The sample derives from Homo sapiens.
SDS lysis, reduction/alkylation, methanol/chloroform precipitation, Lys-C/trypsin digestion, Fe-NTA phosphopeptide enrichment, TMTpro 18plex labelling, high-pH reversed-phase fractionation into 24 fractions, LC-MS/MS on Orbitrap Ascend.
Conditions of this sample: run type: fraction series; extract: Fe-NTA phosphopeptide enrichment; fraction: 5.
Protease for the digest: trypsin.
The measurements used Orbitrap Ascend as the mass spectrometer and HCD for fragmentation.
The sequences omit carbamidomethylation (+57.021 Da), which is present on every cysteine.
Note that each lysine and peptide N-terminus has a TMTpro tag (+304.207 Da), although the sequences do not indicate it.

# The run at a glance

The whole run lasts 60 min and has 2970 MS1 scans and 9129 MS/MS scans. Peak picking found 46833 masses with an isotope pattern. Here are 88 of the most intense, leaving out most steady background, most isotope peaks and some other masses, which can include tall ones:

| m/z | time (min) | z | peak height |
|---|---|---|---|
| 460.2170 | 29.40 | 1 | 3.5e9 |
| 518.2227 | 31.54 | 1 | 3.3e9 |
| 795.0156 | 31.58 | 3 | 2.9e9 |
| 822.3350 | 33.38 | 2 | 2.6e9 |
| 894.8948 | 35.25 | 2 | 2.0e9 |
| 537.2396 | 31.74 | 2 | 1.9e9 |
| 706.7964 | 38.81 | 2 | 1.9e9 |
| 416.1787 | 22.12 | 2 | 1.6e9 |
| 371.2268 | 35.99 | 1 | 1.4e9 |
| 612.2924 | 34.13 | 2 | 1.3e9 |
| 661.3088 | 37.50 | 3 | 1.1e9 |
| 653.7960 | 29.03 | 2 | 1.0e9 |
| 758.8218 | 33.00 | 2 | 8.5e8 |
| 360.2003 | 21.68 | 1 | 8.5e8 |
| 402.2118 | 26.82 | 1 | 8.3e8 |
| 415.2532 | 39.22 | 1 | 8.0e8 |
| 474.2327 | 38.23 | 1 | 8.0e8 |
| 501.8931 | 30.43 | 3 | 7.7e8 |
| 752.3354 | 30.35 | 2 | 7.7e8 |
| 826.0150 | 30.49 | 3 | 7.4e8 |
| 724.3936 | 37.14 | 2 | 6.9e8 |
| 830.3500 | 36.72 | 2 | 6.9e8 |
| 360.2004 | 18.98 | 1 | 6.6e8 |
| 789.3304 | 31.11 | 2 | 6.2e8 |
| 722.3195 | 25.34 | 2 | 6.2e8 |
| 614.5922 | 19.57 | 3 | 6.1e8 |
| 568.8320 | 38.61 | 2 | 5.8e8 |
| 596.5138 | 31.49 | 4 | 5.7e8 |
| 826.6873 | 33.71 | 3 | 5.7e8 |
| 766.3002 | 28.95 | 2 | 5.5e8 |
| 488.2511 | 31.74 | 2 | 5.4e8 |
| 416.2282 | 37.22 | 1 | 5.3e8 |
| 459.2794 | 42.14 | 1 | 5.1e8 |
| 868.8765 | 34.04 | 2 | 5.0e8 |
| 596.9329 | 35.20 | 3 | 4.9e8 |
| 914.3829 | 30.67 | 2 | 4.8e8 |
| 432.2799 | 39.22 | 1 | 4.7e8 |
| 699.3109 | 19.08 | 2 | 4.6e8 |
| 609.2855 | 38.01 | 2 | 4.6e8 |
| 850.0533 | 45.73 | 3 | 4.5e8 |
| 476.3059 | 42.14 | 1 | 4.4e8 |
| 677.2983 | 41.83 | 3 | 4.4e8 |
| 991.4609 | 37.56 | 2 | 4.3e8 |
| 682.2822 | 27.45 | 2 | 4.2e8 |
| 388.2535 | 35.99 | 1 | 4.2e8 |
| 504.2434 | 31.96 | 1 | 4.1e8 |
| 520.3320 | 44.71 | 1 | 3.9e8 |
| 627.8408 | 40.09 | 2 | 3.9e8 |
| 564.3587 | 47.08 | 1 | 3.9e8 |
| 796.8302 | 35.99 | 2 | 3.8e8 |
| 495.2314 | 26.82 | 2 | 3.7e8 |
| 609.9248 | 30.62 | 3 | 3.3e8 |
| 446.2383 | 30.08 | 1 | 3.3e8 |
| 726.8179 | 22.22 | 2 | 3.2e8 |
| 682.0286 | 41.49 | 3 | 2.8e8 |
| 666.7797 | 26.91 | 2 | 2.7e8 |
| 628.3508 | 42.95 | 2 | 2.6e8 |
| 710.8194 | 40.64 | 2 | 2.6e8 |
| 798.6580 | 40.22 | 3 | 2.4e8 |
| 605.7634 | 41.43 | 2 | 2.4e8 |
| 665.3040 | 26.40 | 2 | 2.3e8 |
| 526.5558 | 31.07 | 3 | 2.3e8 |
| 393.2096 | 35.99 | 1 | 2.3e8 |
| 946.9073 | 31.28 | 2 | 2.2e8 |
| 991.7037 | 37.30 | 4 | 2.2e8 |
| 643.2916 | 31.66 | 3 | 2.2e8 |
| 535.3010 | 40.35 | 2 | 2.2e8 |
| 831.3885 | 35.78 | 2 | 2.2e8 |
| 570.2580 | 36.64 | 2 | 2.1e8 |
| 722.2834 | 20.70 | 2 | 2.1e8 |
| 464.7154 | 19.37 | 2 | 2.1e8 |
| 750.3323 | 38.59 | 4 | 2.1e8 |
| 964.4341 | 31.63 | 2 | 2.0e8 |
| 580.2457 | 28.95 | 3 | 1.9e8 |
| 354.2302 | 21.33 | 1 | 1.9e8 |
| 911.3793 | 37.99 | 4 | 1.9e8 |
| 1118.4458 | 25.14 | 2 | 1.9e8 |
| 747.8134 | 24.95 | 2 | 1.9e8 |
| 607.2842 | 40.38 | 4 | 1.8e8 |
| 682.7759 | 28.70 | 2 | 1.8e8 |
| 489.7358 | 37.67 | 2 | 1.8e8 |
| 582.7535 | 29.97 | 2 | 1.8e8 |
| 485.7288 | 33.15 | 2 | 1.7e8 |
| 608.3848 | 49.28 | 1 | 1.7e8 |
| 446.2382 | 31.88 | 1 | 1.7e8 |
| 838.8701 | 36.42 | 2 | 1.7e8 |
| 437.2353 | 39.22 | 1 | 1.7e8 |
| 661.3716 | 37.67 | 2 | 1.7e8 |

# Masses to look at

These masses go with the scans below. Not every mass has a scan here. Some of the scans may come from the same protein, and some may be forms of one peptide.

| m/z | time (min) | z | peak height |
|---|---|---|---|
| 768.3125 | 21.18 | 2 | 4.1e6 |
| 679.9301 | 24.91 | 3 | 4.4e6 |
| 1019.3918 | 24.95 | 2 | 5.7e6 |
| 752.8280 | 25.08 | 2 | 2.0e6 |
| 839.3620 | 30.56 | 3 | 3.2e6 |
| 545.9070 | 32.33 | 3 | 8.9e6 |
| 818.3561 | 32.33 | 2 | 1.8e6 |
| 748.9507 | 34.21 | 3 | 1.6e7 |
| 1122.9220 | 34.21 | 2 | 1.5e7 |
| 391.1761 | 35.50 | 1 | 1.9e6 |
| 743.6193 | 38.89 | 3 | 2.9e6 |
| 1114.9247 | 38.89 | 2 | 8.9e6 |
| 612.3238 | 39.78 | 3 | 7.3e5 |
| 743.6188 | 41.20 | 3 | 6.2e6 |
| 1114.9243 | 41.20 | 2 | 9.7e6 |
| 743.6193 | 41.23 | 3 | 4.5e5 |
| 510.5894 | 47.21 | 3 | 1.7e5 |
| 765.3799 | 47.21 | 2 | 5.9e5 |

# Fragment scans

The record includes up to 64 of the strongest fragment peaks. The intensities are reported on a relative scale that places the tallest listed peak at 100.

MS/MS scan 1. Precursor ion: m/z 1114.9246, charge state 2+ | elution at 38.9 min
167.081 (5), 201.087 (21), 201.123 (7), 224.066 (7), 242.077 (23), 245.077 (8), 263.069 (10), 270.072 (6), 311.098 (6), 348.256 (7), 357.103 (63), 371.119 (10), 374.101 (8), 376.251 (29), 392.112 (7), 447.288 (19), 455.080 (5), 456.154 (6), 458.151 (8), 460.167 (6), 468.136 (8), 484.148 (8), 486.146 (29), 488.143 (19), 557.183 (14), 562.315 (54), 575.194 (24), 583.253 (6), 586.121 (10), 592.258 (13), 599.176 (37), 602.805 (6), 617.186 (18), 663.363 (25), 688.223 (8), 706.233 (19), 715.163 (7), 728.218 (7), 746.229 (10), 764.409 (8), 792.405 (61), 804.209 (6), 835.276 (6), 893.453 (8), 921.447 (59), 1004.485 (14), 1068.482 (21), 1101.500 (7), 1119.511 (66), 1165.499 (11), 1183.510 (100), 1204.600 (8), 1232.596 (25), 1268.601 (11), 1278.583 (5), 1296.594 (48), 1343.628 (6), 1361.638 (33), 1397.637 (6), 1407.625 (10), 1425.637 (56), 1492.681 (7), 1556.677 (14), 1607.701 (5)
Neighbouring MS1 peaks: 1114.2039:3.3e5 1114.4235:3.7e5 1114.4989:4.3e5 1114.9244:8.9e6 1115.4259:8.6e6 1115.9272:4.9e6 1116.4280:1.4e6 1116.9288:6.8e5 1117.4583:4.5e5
Peak annotations: 1183.51 -> b8, 1119.51 -> b8-CH4SO, 792.41 -> b5, 921.45 -> b6, 1425.64 -> b10, 562.32 -> b3, 1296.59 -> b9, 1361.64 -> b10-CH4SO, 376.25 -> b1, 663.36 -> b4, 1232.60 -> b9-CH4SO, 575.19 -> y6-H3PO4, 1068.48 -> b7, 201.09 -> y2-H2O, 447.29 -> b2, 706.23 -> y7-H3PO4, 1556.68 -> b11, 1004.49 -> b7-CH4SO, 1268.60 -> a9, 1165.50 -> b8-H2O, 263.07 -> internal-M[+15.9949]D, 1407.63 -> b10-H2O, 245.08 -> internal-DE, 764.41 -> a5, 893.45 -> a6, 374.10 -> internal-EM[+15.9949]D-H2O, 1492.68 -> b11-CH4SO, 392.11 -> internal-EM[+15.9949]D, 348.26 -> a1, 460.17 -> y5-H3PO4, 804.21 -> y7, 835.28 -> y8-H3PO4, 1397.64 -> a10, 455.08 -> internal-DS[+79.9663]GD, 1278.58 -> b9-H2O, 1607.70 -> b12-CH4SO
Hits:
1. AADTEEM[+15.9949]DIEMDS[+79.9663]GDEA (near certain, 99%)
Protein: Methyl-CpG-binding domain protein 2 (MBD2, Q9UBB5)

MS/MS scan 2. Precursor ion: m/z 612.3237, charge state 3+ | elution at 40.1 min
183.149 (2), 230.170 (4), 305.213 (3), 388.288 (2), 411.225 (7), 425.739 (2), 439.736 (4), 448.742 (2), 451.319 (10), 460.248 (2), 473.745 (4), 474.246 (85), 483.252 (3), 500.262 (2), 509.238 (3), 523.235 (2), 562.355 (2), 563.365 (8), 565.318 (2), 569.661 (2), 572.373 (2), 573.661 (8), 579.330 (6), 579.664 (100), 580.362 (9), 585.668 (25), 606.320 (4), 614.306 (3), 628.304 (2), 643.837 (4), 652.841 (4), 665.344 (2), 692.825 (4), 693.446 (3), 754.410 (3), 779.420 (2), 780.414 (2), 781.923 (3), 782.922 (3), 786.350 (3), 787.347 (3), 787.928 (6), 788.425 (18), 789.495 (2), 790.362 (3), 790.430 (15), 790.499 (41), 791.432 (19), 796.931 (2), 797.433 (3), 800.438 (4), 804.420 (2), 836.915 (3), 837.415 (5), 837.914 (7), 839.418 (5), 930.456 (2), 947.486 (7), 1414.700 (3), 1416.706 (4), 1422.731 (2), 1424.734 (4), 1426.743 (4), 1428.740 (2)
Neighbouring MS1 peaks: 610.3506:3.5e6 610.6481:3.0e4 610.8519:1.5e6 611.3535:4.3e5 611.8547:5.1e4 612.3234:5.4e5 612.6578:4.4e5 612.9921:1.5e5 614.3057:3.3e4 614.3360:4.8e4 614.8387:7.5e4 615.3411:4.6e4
Peak annotations: 579.66 -> parent-H3PO4+++, 474.25 -> b7-H3PO4++, 790.50 -> y4, 451.32 -> y1, 580.36 -> y2, 411.23 -> b5++, 947.49 -> b7-H3PO4, 439.74 -> b6++, 606.32 -> parent-H2O+++, 643.84 -> b10-H3PO4++, 692.83 -> b10++, 305.21 -> whole tag, 693.45 -> y3, 665.34 -> b4, 523.24 -> b7++, 562.36 -> y2-H2O, 628.30 -> b9++, 804.42 -> b5-NH3
Hits:
1. GSSERGS[+79.9663]PIEK (near certain, 99%)
Protein: Zinc finger transcription factor Trps1 (TRPS1, Q9UHF7)

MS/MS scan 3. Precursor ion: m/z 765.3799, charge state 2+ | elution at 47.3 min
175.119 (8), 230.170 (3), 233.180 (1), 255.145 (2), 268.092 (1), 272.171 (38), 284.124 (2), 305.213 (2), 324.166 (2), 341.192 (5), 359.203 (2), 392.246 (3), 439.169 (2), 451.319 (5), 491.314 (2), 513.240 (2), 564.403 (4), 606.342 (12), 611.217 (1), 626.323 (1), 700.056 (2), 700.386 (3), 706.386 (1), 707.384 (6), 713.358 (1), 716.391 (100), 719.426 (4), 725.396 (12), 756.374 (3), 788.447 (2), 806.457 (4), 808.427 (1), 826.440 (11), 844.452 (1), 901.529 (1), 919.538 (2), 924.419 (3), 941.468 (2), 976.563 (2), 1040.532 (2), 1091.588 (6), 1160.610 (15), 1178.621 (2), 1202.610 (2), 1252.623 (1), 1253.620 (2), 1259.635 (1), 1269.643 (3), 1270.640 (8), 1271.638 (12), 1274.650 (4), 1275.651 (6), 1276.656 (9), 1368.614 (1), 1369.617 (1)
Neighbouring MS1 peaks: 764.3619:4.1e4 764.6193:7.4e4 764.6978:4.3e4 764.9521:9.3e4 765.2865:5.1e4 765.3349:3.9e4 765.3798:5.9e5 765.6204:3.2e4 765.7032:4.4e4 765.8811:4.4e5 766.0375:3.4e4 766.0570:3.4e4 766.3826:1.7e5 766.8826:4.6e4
Peak annotations: 716.39 -> parent-H3PO4++, 272.17 -> y2, 1160.61 -> b9-H3PO4, 606.34 -> b3, 826.44 -> y8-H3PO4, 175.12 -> y1, 1091.59 -> b8, 341.19 -> y3-H3PO4, 719.43 -> b4, 806.46 -> b5, 756.37 -> parent-H2O++, 392.25 -> b1, 924.42 -> y8, 919.54 -> b6, 255.15 -> y2-NH3, 439.17 -> y3, 491.31 -> b2, 976.56 -> b7, 941.47 -> y9-H3PO4, 305.21 -> whole tag, 788.45 -> b5-H2O, 1040.53 -> y10-H3PO4, 513.24 -> y5-H3PO4, 901.53 -> b6-H2O, 626.32 -> y6-H3PO4, 713.36 -> y7-H3PO4, 611.22 -> y5
Hits:
1. SVDISLGDS[+79.9663]PR (near certain, 99%)
Protein: Pleckstrin homology domain-containing family A member 7 (PLEKHA7, Q6IQ23)

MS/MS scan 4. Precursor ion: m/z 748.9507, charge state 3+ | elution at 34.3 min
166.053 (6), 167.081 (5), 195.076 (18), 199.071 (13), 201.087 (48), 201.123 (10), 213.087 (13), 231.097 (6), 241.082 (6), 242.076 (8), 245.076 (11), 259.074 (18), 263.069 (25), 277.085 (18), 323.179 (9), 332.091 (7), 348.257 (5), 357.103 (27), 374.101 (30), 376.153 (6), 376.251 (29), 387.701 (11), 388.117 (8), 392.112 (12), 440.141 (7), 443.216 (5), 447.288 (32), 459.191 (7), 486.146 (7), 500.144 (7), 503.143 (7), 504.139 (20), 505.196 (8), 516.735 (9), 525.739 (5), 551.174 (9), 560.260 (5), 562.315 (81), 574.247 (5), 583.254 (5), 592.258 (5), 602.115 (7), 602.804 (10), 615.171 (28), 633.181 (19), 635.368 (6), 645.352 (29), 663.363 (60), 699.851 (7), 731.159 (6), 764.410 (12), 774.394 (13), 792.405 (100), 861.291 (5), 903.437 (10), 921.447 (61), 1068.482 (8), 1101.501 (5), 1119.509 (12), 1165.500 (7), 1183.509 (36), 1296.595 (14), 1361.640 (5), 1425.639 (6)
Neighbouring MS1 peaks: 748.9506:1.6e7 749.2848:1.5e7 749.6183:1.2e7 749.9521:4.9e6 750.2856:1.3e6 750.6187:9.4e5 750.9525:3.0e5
Relative to scan 1, this peptide measures about 16.00 Da heavier. Shared peaks include that scan's b3, b4, b5, b6, b7, b8, b9 and b10.
Peak annotations: 792.41 -> b5, 562.32 -> b3, 921.45 -> b6, 663.36 -> b4, 201.09 -> y2-H2O, 1183.51 -> b8, 447.29 -> b2, 374.10 -> internal-EM[+15.9949]D-H2O, 645.35 -> b4-H2O, 376.25 -> b1, 263.07 -> internal-M[+15.9949]D, 277.09 -> internal-EM[+15.9949], 259.07 -> internal-EM[+15.9949]-H2O, 1296.60 -> b9, 213.09 -> internal-TE-H2O, 774.39 -> b5-H2O, 764.41 -> a5, 1119.51 -> b8-CH4SO, 392.11 -> internal-EM[+15.9949]D, 245.08 -> internal-DE, 903.44 -> b6-H2O, 505.20 -> internal-EM[+15.9949]DI, 1068.48 -> b7, 1165.50 -> b8-H2O, 231.10 -> internal-TE, 376.15 -> internal-M[+15.9949]DI, 1425.64 -> b10, 635.37 -> a4, 1361.64 -> b10-CH4SO, 348.26 -> a1
Hits:
1. AADTEEM[+15.9949]DIEM[+15.9949]DS[+79.9663]GDEA (near certain, 99%)
Protein: Methyl-CpG-binding domain protein 2 (MBD2, Q9UBB5)

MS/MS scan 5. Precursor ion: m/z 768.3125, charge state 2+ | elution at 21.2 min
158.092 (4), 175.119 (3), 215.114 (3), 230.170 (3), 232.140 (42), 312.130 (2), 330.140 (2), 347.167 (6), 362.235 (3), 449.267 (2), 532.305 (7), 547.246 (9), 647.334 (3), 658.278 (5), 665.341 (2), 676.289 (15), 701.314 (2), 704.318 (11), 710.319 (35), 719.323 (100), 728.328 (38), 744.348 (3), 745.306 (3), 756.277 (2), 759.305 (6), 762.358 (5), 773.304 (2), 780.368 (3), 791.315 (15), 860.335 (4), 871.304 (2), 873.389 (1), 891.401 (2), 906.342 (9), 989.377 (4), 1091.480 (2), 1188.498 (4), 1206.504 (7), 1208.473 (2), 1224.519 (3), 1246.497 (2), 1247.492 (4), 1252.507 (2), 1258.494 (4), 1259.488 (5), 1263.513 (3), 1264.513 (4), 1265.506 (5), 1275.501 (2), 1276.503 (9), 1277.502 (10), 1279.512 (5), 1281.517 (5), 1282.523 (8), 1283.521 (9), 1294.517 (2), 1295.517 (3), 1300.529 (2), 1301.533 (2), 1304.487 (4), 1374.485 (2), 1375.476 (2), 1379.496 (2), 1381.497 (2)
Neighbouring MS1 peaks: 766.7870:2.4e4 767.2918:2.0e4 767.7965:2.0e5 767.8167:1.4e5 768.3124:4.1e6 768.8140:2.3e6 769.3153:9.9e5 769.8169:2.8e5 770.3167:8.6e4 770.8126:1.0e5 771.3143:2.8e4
Peak annotations: 719.32 -> parent-H3PO4++, 232.14 -> y2, 676.29 -> y6, 791.32 -> y7, 906.34 -> y8, 547.25 -> y5, 1206.50 -> b9-H3PO4, 532.31 -> b3-H3PO4, 347.17 -> y3, 759.31 -> parent-H2O++, 658.28 -> y6-H2O, 762.36 -> b5-H3PO4, 989.38 -> b6, 1304.49 -> b9, 158.09 -> y1-NH3, 860.34 -> b5, 647.33 -> b4-H3PO4, 175.12 -> y1, 745.31 -> b4, 362.24 -> b1, 215.11 -> y2-NH3, 449.27 -> b2, 891.40 -> b6-H3PO4, 1091.48 -> b8-H3PO4, 330.14 -> y3-NH3, 773.30 -> y7-H2O
Hits:
1. GST[+79.9663]DDEAEDGR (very likely, 95%)
Protein: Voltage-dependent T-type calcium channel subunit alpha-1H (CACNA1H, O95180)

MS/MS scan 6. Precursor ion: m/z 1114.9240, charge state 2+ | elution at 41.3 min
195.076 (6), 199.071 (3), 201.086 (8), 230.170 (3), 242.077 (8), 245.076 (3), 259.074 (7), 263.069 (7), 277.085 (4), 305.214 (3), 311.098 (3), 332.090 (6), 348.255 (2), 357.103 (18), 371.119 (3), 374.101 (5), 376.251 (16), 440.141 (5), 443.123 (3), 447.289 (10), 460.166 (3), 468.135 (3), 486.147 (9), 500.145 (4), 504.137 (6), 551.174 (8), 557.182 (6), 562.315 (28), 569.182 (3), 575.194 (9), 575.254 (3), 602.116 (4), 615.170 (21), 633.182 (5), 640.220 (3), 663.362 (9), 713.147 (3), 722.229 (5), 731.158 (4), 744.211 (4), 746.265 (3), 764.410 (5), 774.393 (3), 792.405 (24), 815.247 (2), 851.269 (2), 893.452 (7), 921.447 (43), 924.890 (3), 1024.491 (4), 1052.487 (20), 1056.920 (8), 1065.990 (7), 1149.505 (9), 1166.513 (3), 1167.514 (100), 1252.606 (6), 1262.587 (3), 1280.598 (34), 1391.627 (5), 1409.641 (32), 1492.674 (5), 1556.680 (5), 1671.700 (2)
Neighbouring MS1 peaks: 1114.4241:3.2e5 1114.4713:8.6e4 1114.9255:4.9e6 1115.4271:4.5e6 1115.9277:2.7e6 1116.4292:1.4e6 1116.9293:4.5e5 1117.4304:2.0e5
The same precursor as scan 1, but 2 min later. A modification may sit on another residue here, which would move the fragments between the two sites. The peaks in common include that scan's b1, b2, b3, b4, b5, b6 and b11.
Peak annotations: 1167.51 -> b8, 921.45 -> b6, 1280.60 -> b9, 1409.64 -> b10, 562.32 -> b3, 792.41 -> b5, 1052.49 -> b7, 376.25 -> b1, 447.29 -> b2, 663.36 -> b4, 1149.51 -> b8-H2O, 575.19 -> y6-H3PO4, 201.09 -> y2-H2O, 259.07 -> internal-EM[+15.9949]-H2O, 263.07 -> internal-M[+15.9949]D, 893.45 -> a6, 1252.61 -> a9, 1556.68 -> b11, 1391.63 -> b10-H2O, 722.23 -> y7-H3PO4, 1492.67 -> b11-CH4SO, 764.41 -> a5, 277.09 -> internal-EM[+15.9949], 1024.49 -> a7, 305.21 -> whole tag, 460.17 -> y5-H3PO4, 774.39 -> b5-H2O, 1262.59 -> b9-H2O, 245.08 -> internal-DE, 851.27 -> y8-H3PO4, 348.26 -> a1, 1671.70 -> b12
Hits:
1. AADTEEMDIEM[+15.9949]DS[+79.9663]GDEA (near certain, 99%)
Protein: Methyl-CpG-binding domain protein 2 (MBD2, Q9UBB5)

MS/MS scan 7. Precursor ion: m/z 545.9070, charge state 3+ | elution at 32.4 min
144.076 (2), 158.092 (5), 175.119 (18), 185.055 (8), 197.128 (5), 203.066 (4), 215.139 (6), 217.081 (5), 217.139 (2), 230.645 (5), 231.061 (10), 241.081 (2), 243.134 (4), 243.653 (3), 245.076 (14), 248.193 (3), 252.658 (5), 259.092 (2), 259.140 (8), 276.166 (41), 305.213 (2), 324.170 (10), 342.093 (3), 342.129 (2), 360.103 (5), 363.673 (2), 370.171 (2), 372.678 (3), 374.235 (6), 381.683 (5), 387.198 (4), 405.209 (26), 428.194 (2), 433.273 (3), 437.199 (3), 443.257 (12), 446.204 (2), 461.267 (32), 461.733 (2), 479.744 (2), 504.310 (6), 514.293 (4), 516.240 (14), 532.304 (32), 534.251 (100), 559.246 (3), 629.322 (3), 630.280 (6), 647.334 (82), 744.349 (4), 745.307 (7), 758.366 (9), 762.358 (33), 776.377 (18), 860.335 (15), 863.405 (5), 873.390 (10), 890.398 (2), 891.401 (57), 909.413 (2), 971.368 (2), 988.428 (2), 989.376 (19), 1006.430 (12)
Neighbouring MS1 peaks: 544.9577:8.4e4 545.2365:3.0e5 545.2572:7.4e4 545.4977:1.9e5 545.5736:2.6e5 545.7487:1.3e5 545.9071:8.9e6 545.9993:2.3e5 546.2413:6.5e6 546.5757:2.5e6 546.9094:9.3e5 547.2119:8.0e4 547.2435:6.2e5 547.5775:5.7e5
Peak annotations: 534.25 -> y4, 647.33 -> y5, 891.40 -> y7, 276.17 -> y2, 762.36 -> b5-H3PO4, 461.27 -> b2-H3PO4, 532.30 -> b3-H3PO4, 405.21 -> y3, 989.38 -> b6, 175.12 -> y1, 776.38 -> y6, 860.34 -> b5, 245.08 -> internal-DE, 516.24 -> y4-H2O, 1006.43 -> y8, 324.17 -> y5++, 231.06 -> internal-DD, 873.39 -> y7-H2O, 758.37 -> y6-H2O, 259.14 -> y2-NH3, 745.31 -> b4, 215.14 -> internal-EI-CO, 630.28 -> b3, 360.10 -> internal-DDE, 217.08 -> internal-DE-CO, 158.09 -> y1-NH3, 387.20 -> y3-H2O, 203.07 -> internal-DD-CO, 243.13 -> internal-EI, 342.09 -> internal-DDE-H2O, 629.32 -> y5-H2O, 559.25 -> b2, 437.20 -> y7-H2O++, 241.08 -> internal-EE-H2O, 305.21 -> whole tag, 259.09 -> internal-EE, 446.20 -> y7++, 971.37 -> b6-H2O, 988.43 -> y8-H2O
Hits:
1. S[+79.9663]SADDEIEETR (likely, 70%)
2. SS[+79.9663]ADDEIEETR (long shot, 25%)
Protein: Nuclear speckle splicing regulatory protein 1 (NSRP1, Q9H0G5)

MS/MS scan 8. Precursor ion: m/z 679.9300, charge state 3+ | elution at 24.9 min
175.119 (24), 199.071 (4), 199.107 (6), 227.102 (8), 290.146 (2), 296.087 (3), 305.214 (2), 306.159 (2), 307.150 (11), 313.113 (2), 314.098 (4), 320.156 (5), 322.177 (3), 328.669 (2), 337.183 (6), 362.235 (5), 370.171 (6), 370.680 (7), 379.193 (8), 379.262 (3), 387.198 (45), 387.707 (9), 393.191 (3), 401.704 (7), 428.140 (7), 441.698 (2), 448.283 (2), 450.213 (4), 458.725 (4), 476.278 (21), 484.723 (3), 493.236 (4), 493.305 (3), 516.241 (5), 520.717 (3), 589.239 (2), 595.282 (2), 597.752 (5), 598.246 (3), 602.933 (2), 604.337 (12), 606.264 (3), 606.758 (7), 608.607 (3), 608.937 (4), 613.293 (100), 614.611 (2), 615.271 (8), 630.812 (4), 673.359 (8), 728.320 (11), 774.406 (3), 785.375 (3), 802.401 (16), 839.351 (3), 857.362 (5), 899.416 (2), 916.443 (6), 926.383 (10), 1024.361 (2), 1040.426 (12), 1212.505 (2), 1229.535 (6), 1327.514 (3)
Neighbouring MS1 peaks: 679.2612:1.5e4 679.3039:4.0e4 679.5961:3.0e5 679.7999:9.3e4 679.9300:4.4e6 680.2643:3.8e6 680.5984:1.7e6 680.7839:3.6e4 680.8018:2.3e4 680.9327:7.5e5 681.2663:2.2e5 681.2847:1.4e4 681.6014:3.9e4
Peak annotations: 613.29 -> y5, 387.20 -> y3, 175.12 -> y1, 476.28 -> b2, 802.40 -> b5-H3PO4, 604.34 -> b3, 1040.43 -> y9-H3PO4, 728.32 -> y6, 307.15 -> y5++, 926.38 -> y8-H3PO4, 227.10 -> internal-PE, 673.36 -> b4-H3PO4, 199.11 -> internal-PE-CO, 916.44 -> b6-H3PO4, 370.17 -> y3-NH3, 362.24 -> b1, 516.24 -> y4, 857.36 -> y7, 1327.51 -> b9-H3PO4, 839.35 -> y7-H2O, 520.72 -> y9-H3PO4++, 1024.36 -> y8, 595.28 -> y5-H2O, 448.28 -> a2, 305.21 -> whole tag, 290.15 -> y2
Hits:
1. GNQS[+79.9663]ENS[+79.9663]EDPEPDR (near certain, 99%)
Protein: Neuronal PAS domain-containing protein 3 (NPAS3, Q8IXF0)

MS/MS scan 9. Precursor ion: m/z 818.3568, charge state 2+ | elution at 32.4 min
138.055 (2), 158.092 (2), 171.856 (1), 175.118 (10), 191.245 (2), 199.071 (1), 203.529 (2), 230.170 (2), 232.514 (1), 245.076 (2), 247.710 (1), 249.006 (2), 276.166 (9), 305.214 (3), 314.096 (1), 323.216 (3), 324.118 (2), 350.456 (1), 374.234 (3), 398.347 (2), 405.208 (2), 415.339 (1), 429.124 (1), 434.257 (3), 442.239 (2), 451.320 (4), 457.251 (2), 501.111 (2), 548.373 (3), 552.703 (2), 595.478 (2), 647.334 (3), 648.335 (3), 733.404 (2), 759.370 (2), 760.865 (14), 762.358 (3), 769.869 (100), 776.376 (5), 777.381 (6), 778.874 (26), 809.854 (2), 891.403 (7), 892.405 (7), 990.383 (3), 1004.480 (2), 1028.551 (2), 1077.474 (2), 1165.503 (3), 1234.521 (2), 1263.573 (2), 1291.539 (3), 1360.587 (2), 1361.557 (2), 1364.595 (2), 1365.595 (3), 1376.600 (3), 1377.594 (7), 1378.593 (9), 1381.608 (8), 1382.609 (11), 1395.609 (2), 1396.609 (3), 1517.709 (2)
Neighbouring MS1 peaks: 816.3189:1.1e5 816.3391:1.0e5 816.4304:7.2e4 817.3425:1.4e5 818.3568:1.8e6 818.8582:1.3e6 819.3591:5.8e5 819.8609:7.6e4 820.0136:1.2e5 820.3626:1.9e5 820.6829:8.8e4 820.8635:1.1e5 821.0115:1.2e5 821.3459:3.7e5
Peak annotations: 175.12 -> y1, 276.17 -> y2, 892.41 -> y7 isotope, 891.40 -> y7, 776.38 -> y6, 762.36 -> b5-H3PO4, 305.21 -> whole tag, 647.33 -> y5, 405.21 -> y3, 158.09 -> y1-NH3, 1077.47 -> y9, 1004.48 -> b7-H3PO4
Hits:
1. S[+79.9663]SADDEIEETR (likely, 80%)
2. SS[+79.9663]ADDEIEETR (long shot, 10%)
Protein: Nuclear speckle splicing regulatory protein 1 (NSRP1, Q9H0G5)

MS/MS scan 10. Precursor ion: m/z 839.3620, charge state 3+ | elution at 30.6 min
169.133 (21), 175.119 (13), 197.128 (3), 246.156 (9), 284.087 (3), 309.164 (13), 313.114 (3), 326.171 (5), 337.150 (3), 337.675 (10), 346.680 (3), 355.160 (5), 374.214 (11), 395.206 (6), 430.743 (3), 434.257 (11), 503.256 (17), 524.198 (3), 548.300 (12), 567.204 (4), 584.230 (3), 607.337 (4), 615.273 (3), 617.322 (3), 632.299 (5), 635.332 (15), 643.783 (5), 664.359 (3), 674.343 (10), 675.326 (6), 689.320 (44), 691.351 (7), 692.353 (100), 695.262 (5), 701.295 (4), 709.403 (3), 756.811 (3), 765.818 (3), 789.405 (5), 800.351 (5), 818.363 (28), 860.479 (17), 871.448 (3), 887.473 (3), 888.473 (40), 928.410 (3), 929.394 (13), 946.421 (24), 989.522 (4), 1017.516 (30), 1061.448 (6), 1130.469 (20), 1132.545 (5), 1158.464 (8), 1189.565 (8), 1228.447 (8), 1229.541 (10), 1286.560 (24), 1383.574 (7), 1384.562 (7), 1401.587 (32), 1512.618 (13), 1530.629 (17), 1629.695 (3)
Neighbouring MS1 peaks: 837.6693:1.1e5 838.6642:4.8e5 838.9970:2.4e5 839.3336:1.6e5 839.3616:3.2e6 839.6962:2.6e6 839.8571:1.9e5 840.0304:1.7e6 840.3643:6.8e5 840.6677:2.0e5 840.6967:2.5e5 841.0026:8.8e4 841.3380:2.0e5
Peak annotations: 692.35 -> b4, 689.32 -> y6, 888.47 -> b6, 1401.59 -> y13-H3PO4, 1017.52 -> b7, 818.36 -> y7, 946.42 -> y8, 1286.56 -> y12-H3PO4, 169.13 -> internal-PV-CO, 1130.47 -> y10-H3PO4, 1530.63 -> y14-H3PO4, 860.48 -> a6, 503.26 -> y4, 635.33 -> b3, 175.12 -> y1, 929.39 -> y8-NH3, 548.30 -> b2, 434.26 -> b1, 374.21 -> y3, 674.34 -> b4-H2O, 1229.54 -> y11-H3PO4, 246.16 -> y2, 1189.57 -> b9, 1228.45 -> y10, 1061.45 -> y9, 675.33 -> b4-NH3, 800.35 -> y7-H2O, 632.30 -> y5, 1132.55 -> b8, 789.41 -> b5, 326.17 -> internal-PVE, 643.78 -> y12-H3PO4++, 701.30 -> y13-H3PO4++, 989.52 -> a7, 607.34 -> a3, 197.13 -> internal-PV, 1629.70 -> y15-H3PO4, 615.27 -> y5-NH3, 765.82 -> y14-H3PO4++, 617.32 -> b3-H2O, 928.41 -> y8-H2O, 664.36 -> a4, 871.45 -> b6-NH3
Hits:
1. ENSGPVEN[+0.9840]GVS[+79.9663]DQEGEEQAR (very likely, 90%)
Protein: Gem-associated protein 5 (GEMIN5, Q8TEQ6)

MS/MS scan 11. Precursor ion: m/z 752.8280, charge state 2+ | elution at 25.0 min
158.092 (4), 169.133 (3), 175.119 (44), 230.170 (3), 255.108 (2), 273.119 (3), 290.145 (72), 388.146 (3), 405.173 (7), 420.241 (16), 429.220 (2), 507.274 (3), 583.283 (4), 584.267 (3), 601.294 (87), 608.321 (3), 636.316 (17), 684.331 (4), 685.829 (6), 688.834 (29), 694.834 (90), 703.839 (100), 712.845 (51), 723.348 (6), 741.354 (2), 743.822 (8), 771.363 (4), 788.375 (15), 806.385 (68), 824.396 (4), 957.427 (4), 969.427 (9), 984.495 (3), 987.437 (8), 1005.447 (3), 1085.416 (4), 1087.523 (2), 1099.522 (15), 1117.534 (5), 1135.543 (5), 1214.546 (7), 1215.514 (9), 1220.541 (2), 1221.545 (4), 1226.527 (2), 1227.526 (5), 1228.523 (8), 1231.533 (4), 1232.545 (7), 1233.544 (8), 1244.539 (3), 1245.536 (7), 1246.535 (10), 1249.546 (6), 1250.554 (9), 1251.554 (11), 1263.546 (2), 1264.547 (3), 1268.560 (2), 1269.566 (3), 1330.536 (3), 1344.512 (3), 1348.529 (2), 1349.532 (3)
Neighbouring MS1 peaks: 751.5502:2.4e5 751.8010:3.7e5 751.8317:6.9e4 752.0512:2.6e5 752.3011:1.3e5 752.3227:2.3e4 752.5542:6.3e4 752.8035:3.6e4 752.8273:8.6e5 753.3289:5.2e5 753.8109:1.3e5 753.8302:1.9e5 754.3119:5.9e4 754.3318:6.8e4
Peak annotations: 703.84 -> parent-H3PO4++, 601.29 -> y5, 290.15 -> y2, 806.39 -> b5-H3PO4, 175.12 -> y1, 636.32 -> b3, 420.24 -> b1, 1215.51 -> b8, 987.44 -> y9-H3PO4, 743.82 -> parent-H2O++, 405.17 -> y3, 723.35 -> b4, 1117.53 -> b8-H3PO4, 158.09 -> y1-NH3, 1085.42 -> y9, 684.33 -> y6-H3PO4, 583.28 -> y5-H2O, 771.36 -> y7-H3PO4, 273.12 -> y2-NH3, 507.27 -> b2, 584.27 -> y5-NH3, 608.32 -> a3, 388.15 -> y3-NH3, 1330.54 -> b9
Hits:
1. DSEST[+79.9663]PVDDR (near certain, 99%)
Protein: Probable ATP-dependent RNA helicase DDX20 (DDX20, Q9UHI6)

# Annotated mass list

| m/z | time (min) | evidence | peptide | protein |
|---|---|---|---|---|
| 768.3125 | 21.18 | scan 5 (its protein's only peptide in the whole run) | GST[+79.9663]DDEAEDGR | CACNA1H (rests on one peptide) |
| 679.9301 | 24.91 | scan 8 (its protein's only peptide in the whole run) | GNQS[+79.9663]ENS[+79.9663]EDPEPDR | NPAS3 (rests on one peptide) |
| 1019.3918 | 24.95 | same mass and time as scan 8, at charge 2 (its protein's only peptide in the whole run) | GNQS[+79.9663]ENS[+79.9663]EDPEPDR | NPAS3 (rests on one peptide) |
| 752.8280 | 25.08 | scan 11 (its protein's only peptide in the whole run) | DSEST[+79.9663]PVDDR | DDX20 (rests on one peptide) |
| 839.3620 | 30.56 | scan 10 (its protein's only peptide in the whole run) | ENSGPVEN[+0.9840]GVS[+79.9663]DQEGEEQAR | GEMIN5 (rests on one peptide) |
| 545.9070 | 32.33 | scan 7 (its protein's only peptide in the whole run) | S[+79.9663]SADDEIEETR (site uncertain) | NSRP1 (rests on one peptide) |
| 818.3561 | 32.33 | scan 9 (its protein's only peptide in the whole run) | S[+79.9663]SADDEIEETR (site uncertain) | NSRP1 (rests on one peptide) |
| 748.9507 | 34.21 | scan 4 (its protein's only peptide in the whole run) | AADTEEM[+15.9949]DIEM[+15.9949]DS[+79.9663]GDEA | MBD2 (rests on one peptide) |
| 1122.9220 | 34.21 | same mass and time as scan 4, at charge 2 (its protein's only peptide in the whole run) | AADTEEM[+15.9949]DIEM[+15.9949]DS[+79.9663]GDEA | MBD2 (rests on one peptide) |
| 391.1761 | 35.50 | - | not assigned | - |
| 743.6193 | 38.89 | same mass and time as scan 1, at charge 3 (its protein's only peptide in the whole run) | AADTEEM[+15.9949]DIEMDS[+79.9663]GDEA | MBD2 (rests on one peptide) |
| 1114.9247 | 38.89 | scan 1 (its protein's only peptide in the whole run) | AADTEEM[+15.9949]DIEMDS[+79.9663]GDEA | MBD2 (rests on one peptide) |
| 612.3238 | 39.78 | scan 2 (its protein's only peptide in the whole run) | GSSERGS[+79.9663]PIEK | TRPS1 (rests on one peptide) |
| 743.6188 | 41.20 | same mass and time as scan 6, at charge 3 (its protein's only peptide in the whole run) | AADTEEMDIEM[+15.9949]DS[+79.9663]GDEA | MBD2 (rests on one peptide) |
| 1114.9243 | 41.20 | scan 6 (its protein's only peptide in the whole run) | AADTEEMDIEM[+15.9949]DS[+79.9663]GDEA | MBD2 (rests on one peptide) |
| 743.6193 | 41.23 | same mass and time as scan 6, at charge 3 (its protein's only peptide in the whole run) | AADTEEMDIEM[+15.9949]DS[+79.9663]GDEA | MBD2 (rests on one peptide) |
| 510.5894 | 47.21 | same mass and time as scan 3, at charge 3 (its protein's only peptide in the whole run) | SVDISLGDS[+79.9663]PR | PLEKHA7 (rests on one peptide) |
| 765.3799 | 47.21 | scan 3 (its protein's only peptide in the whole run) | SVDISLGDS[+79.9663]PR | PLEKHA7 (rests on one peptide) |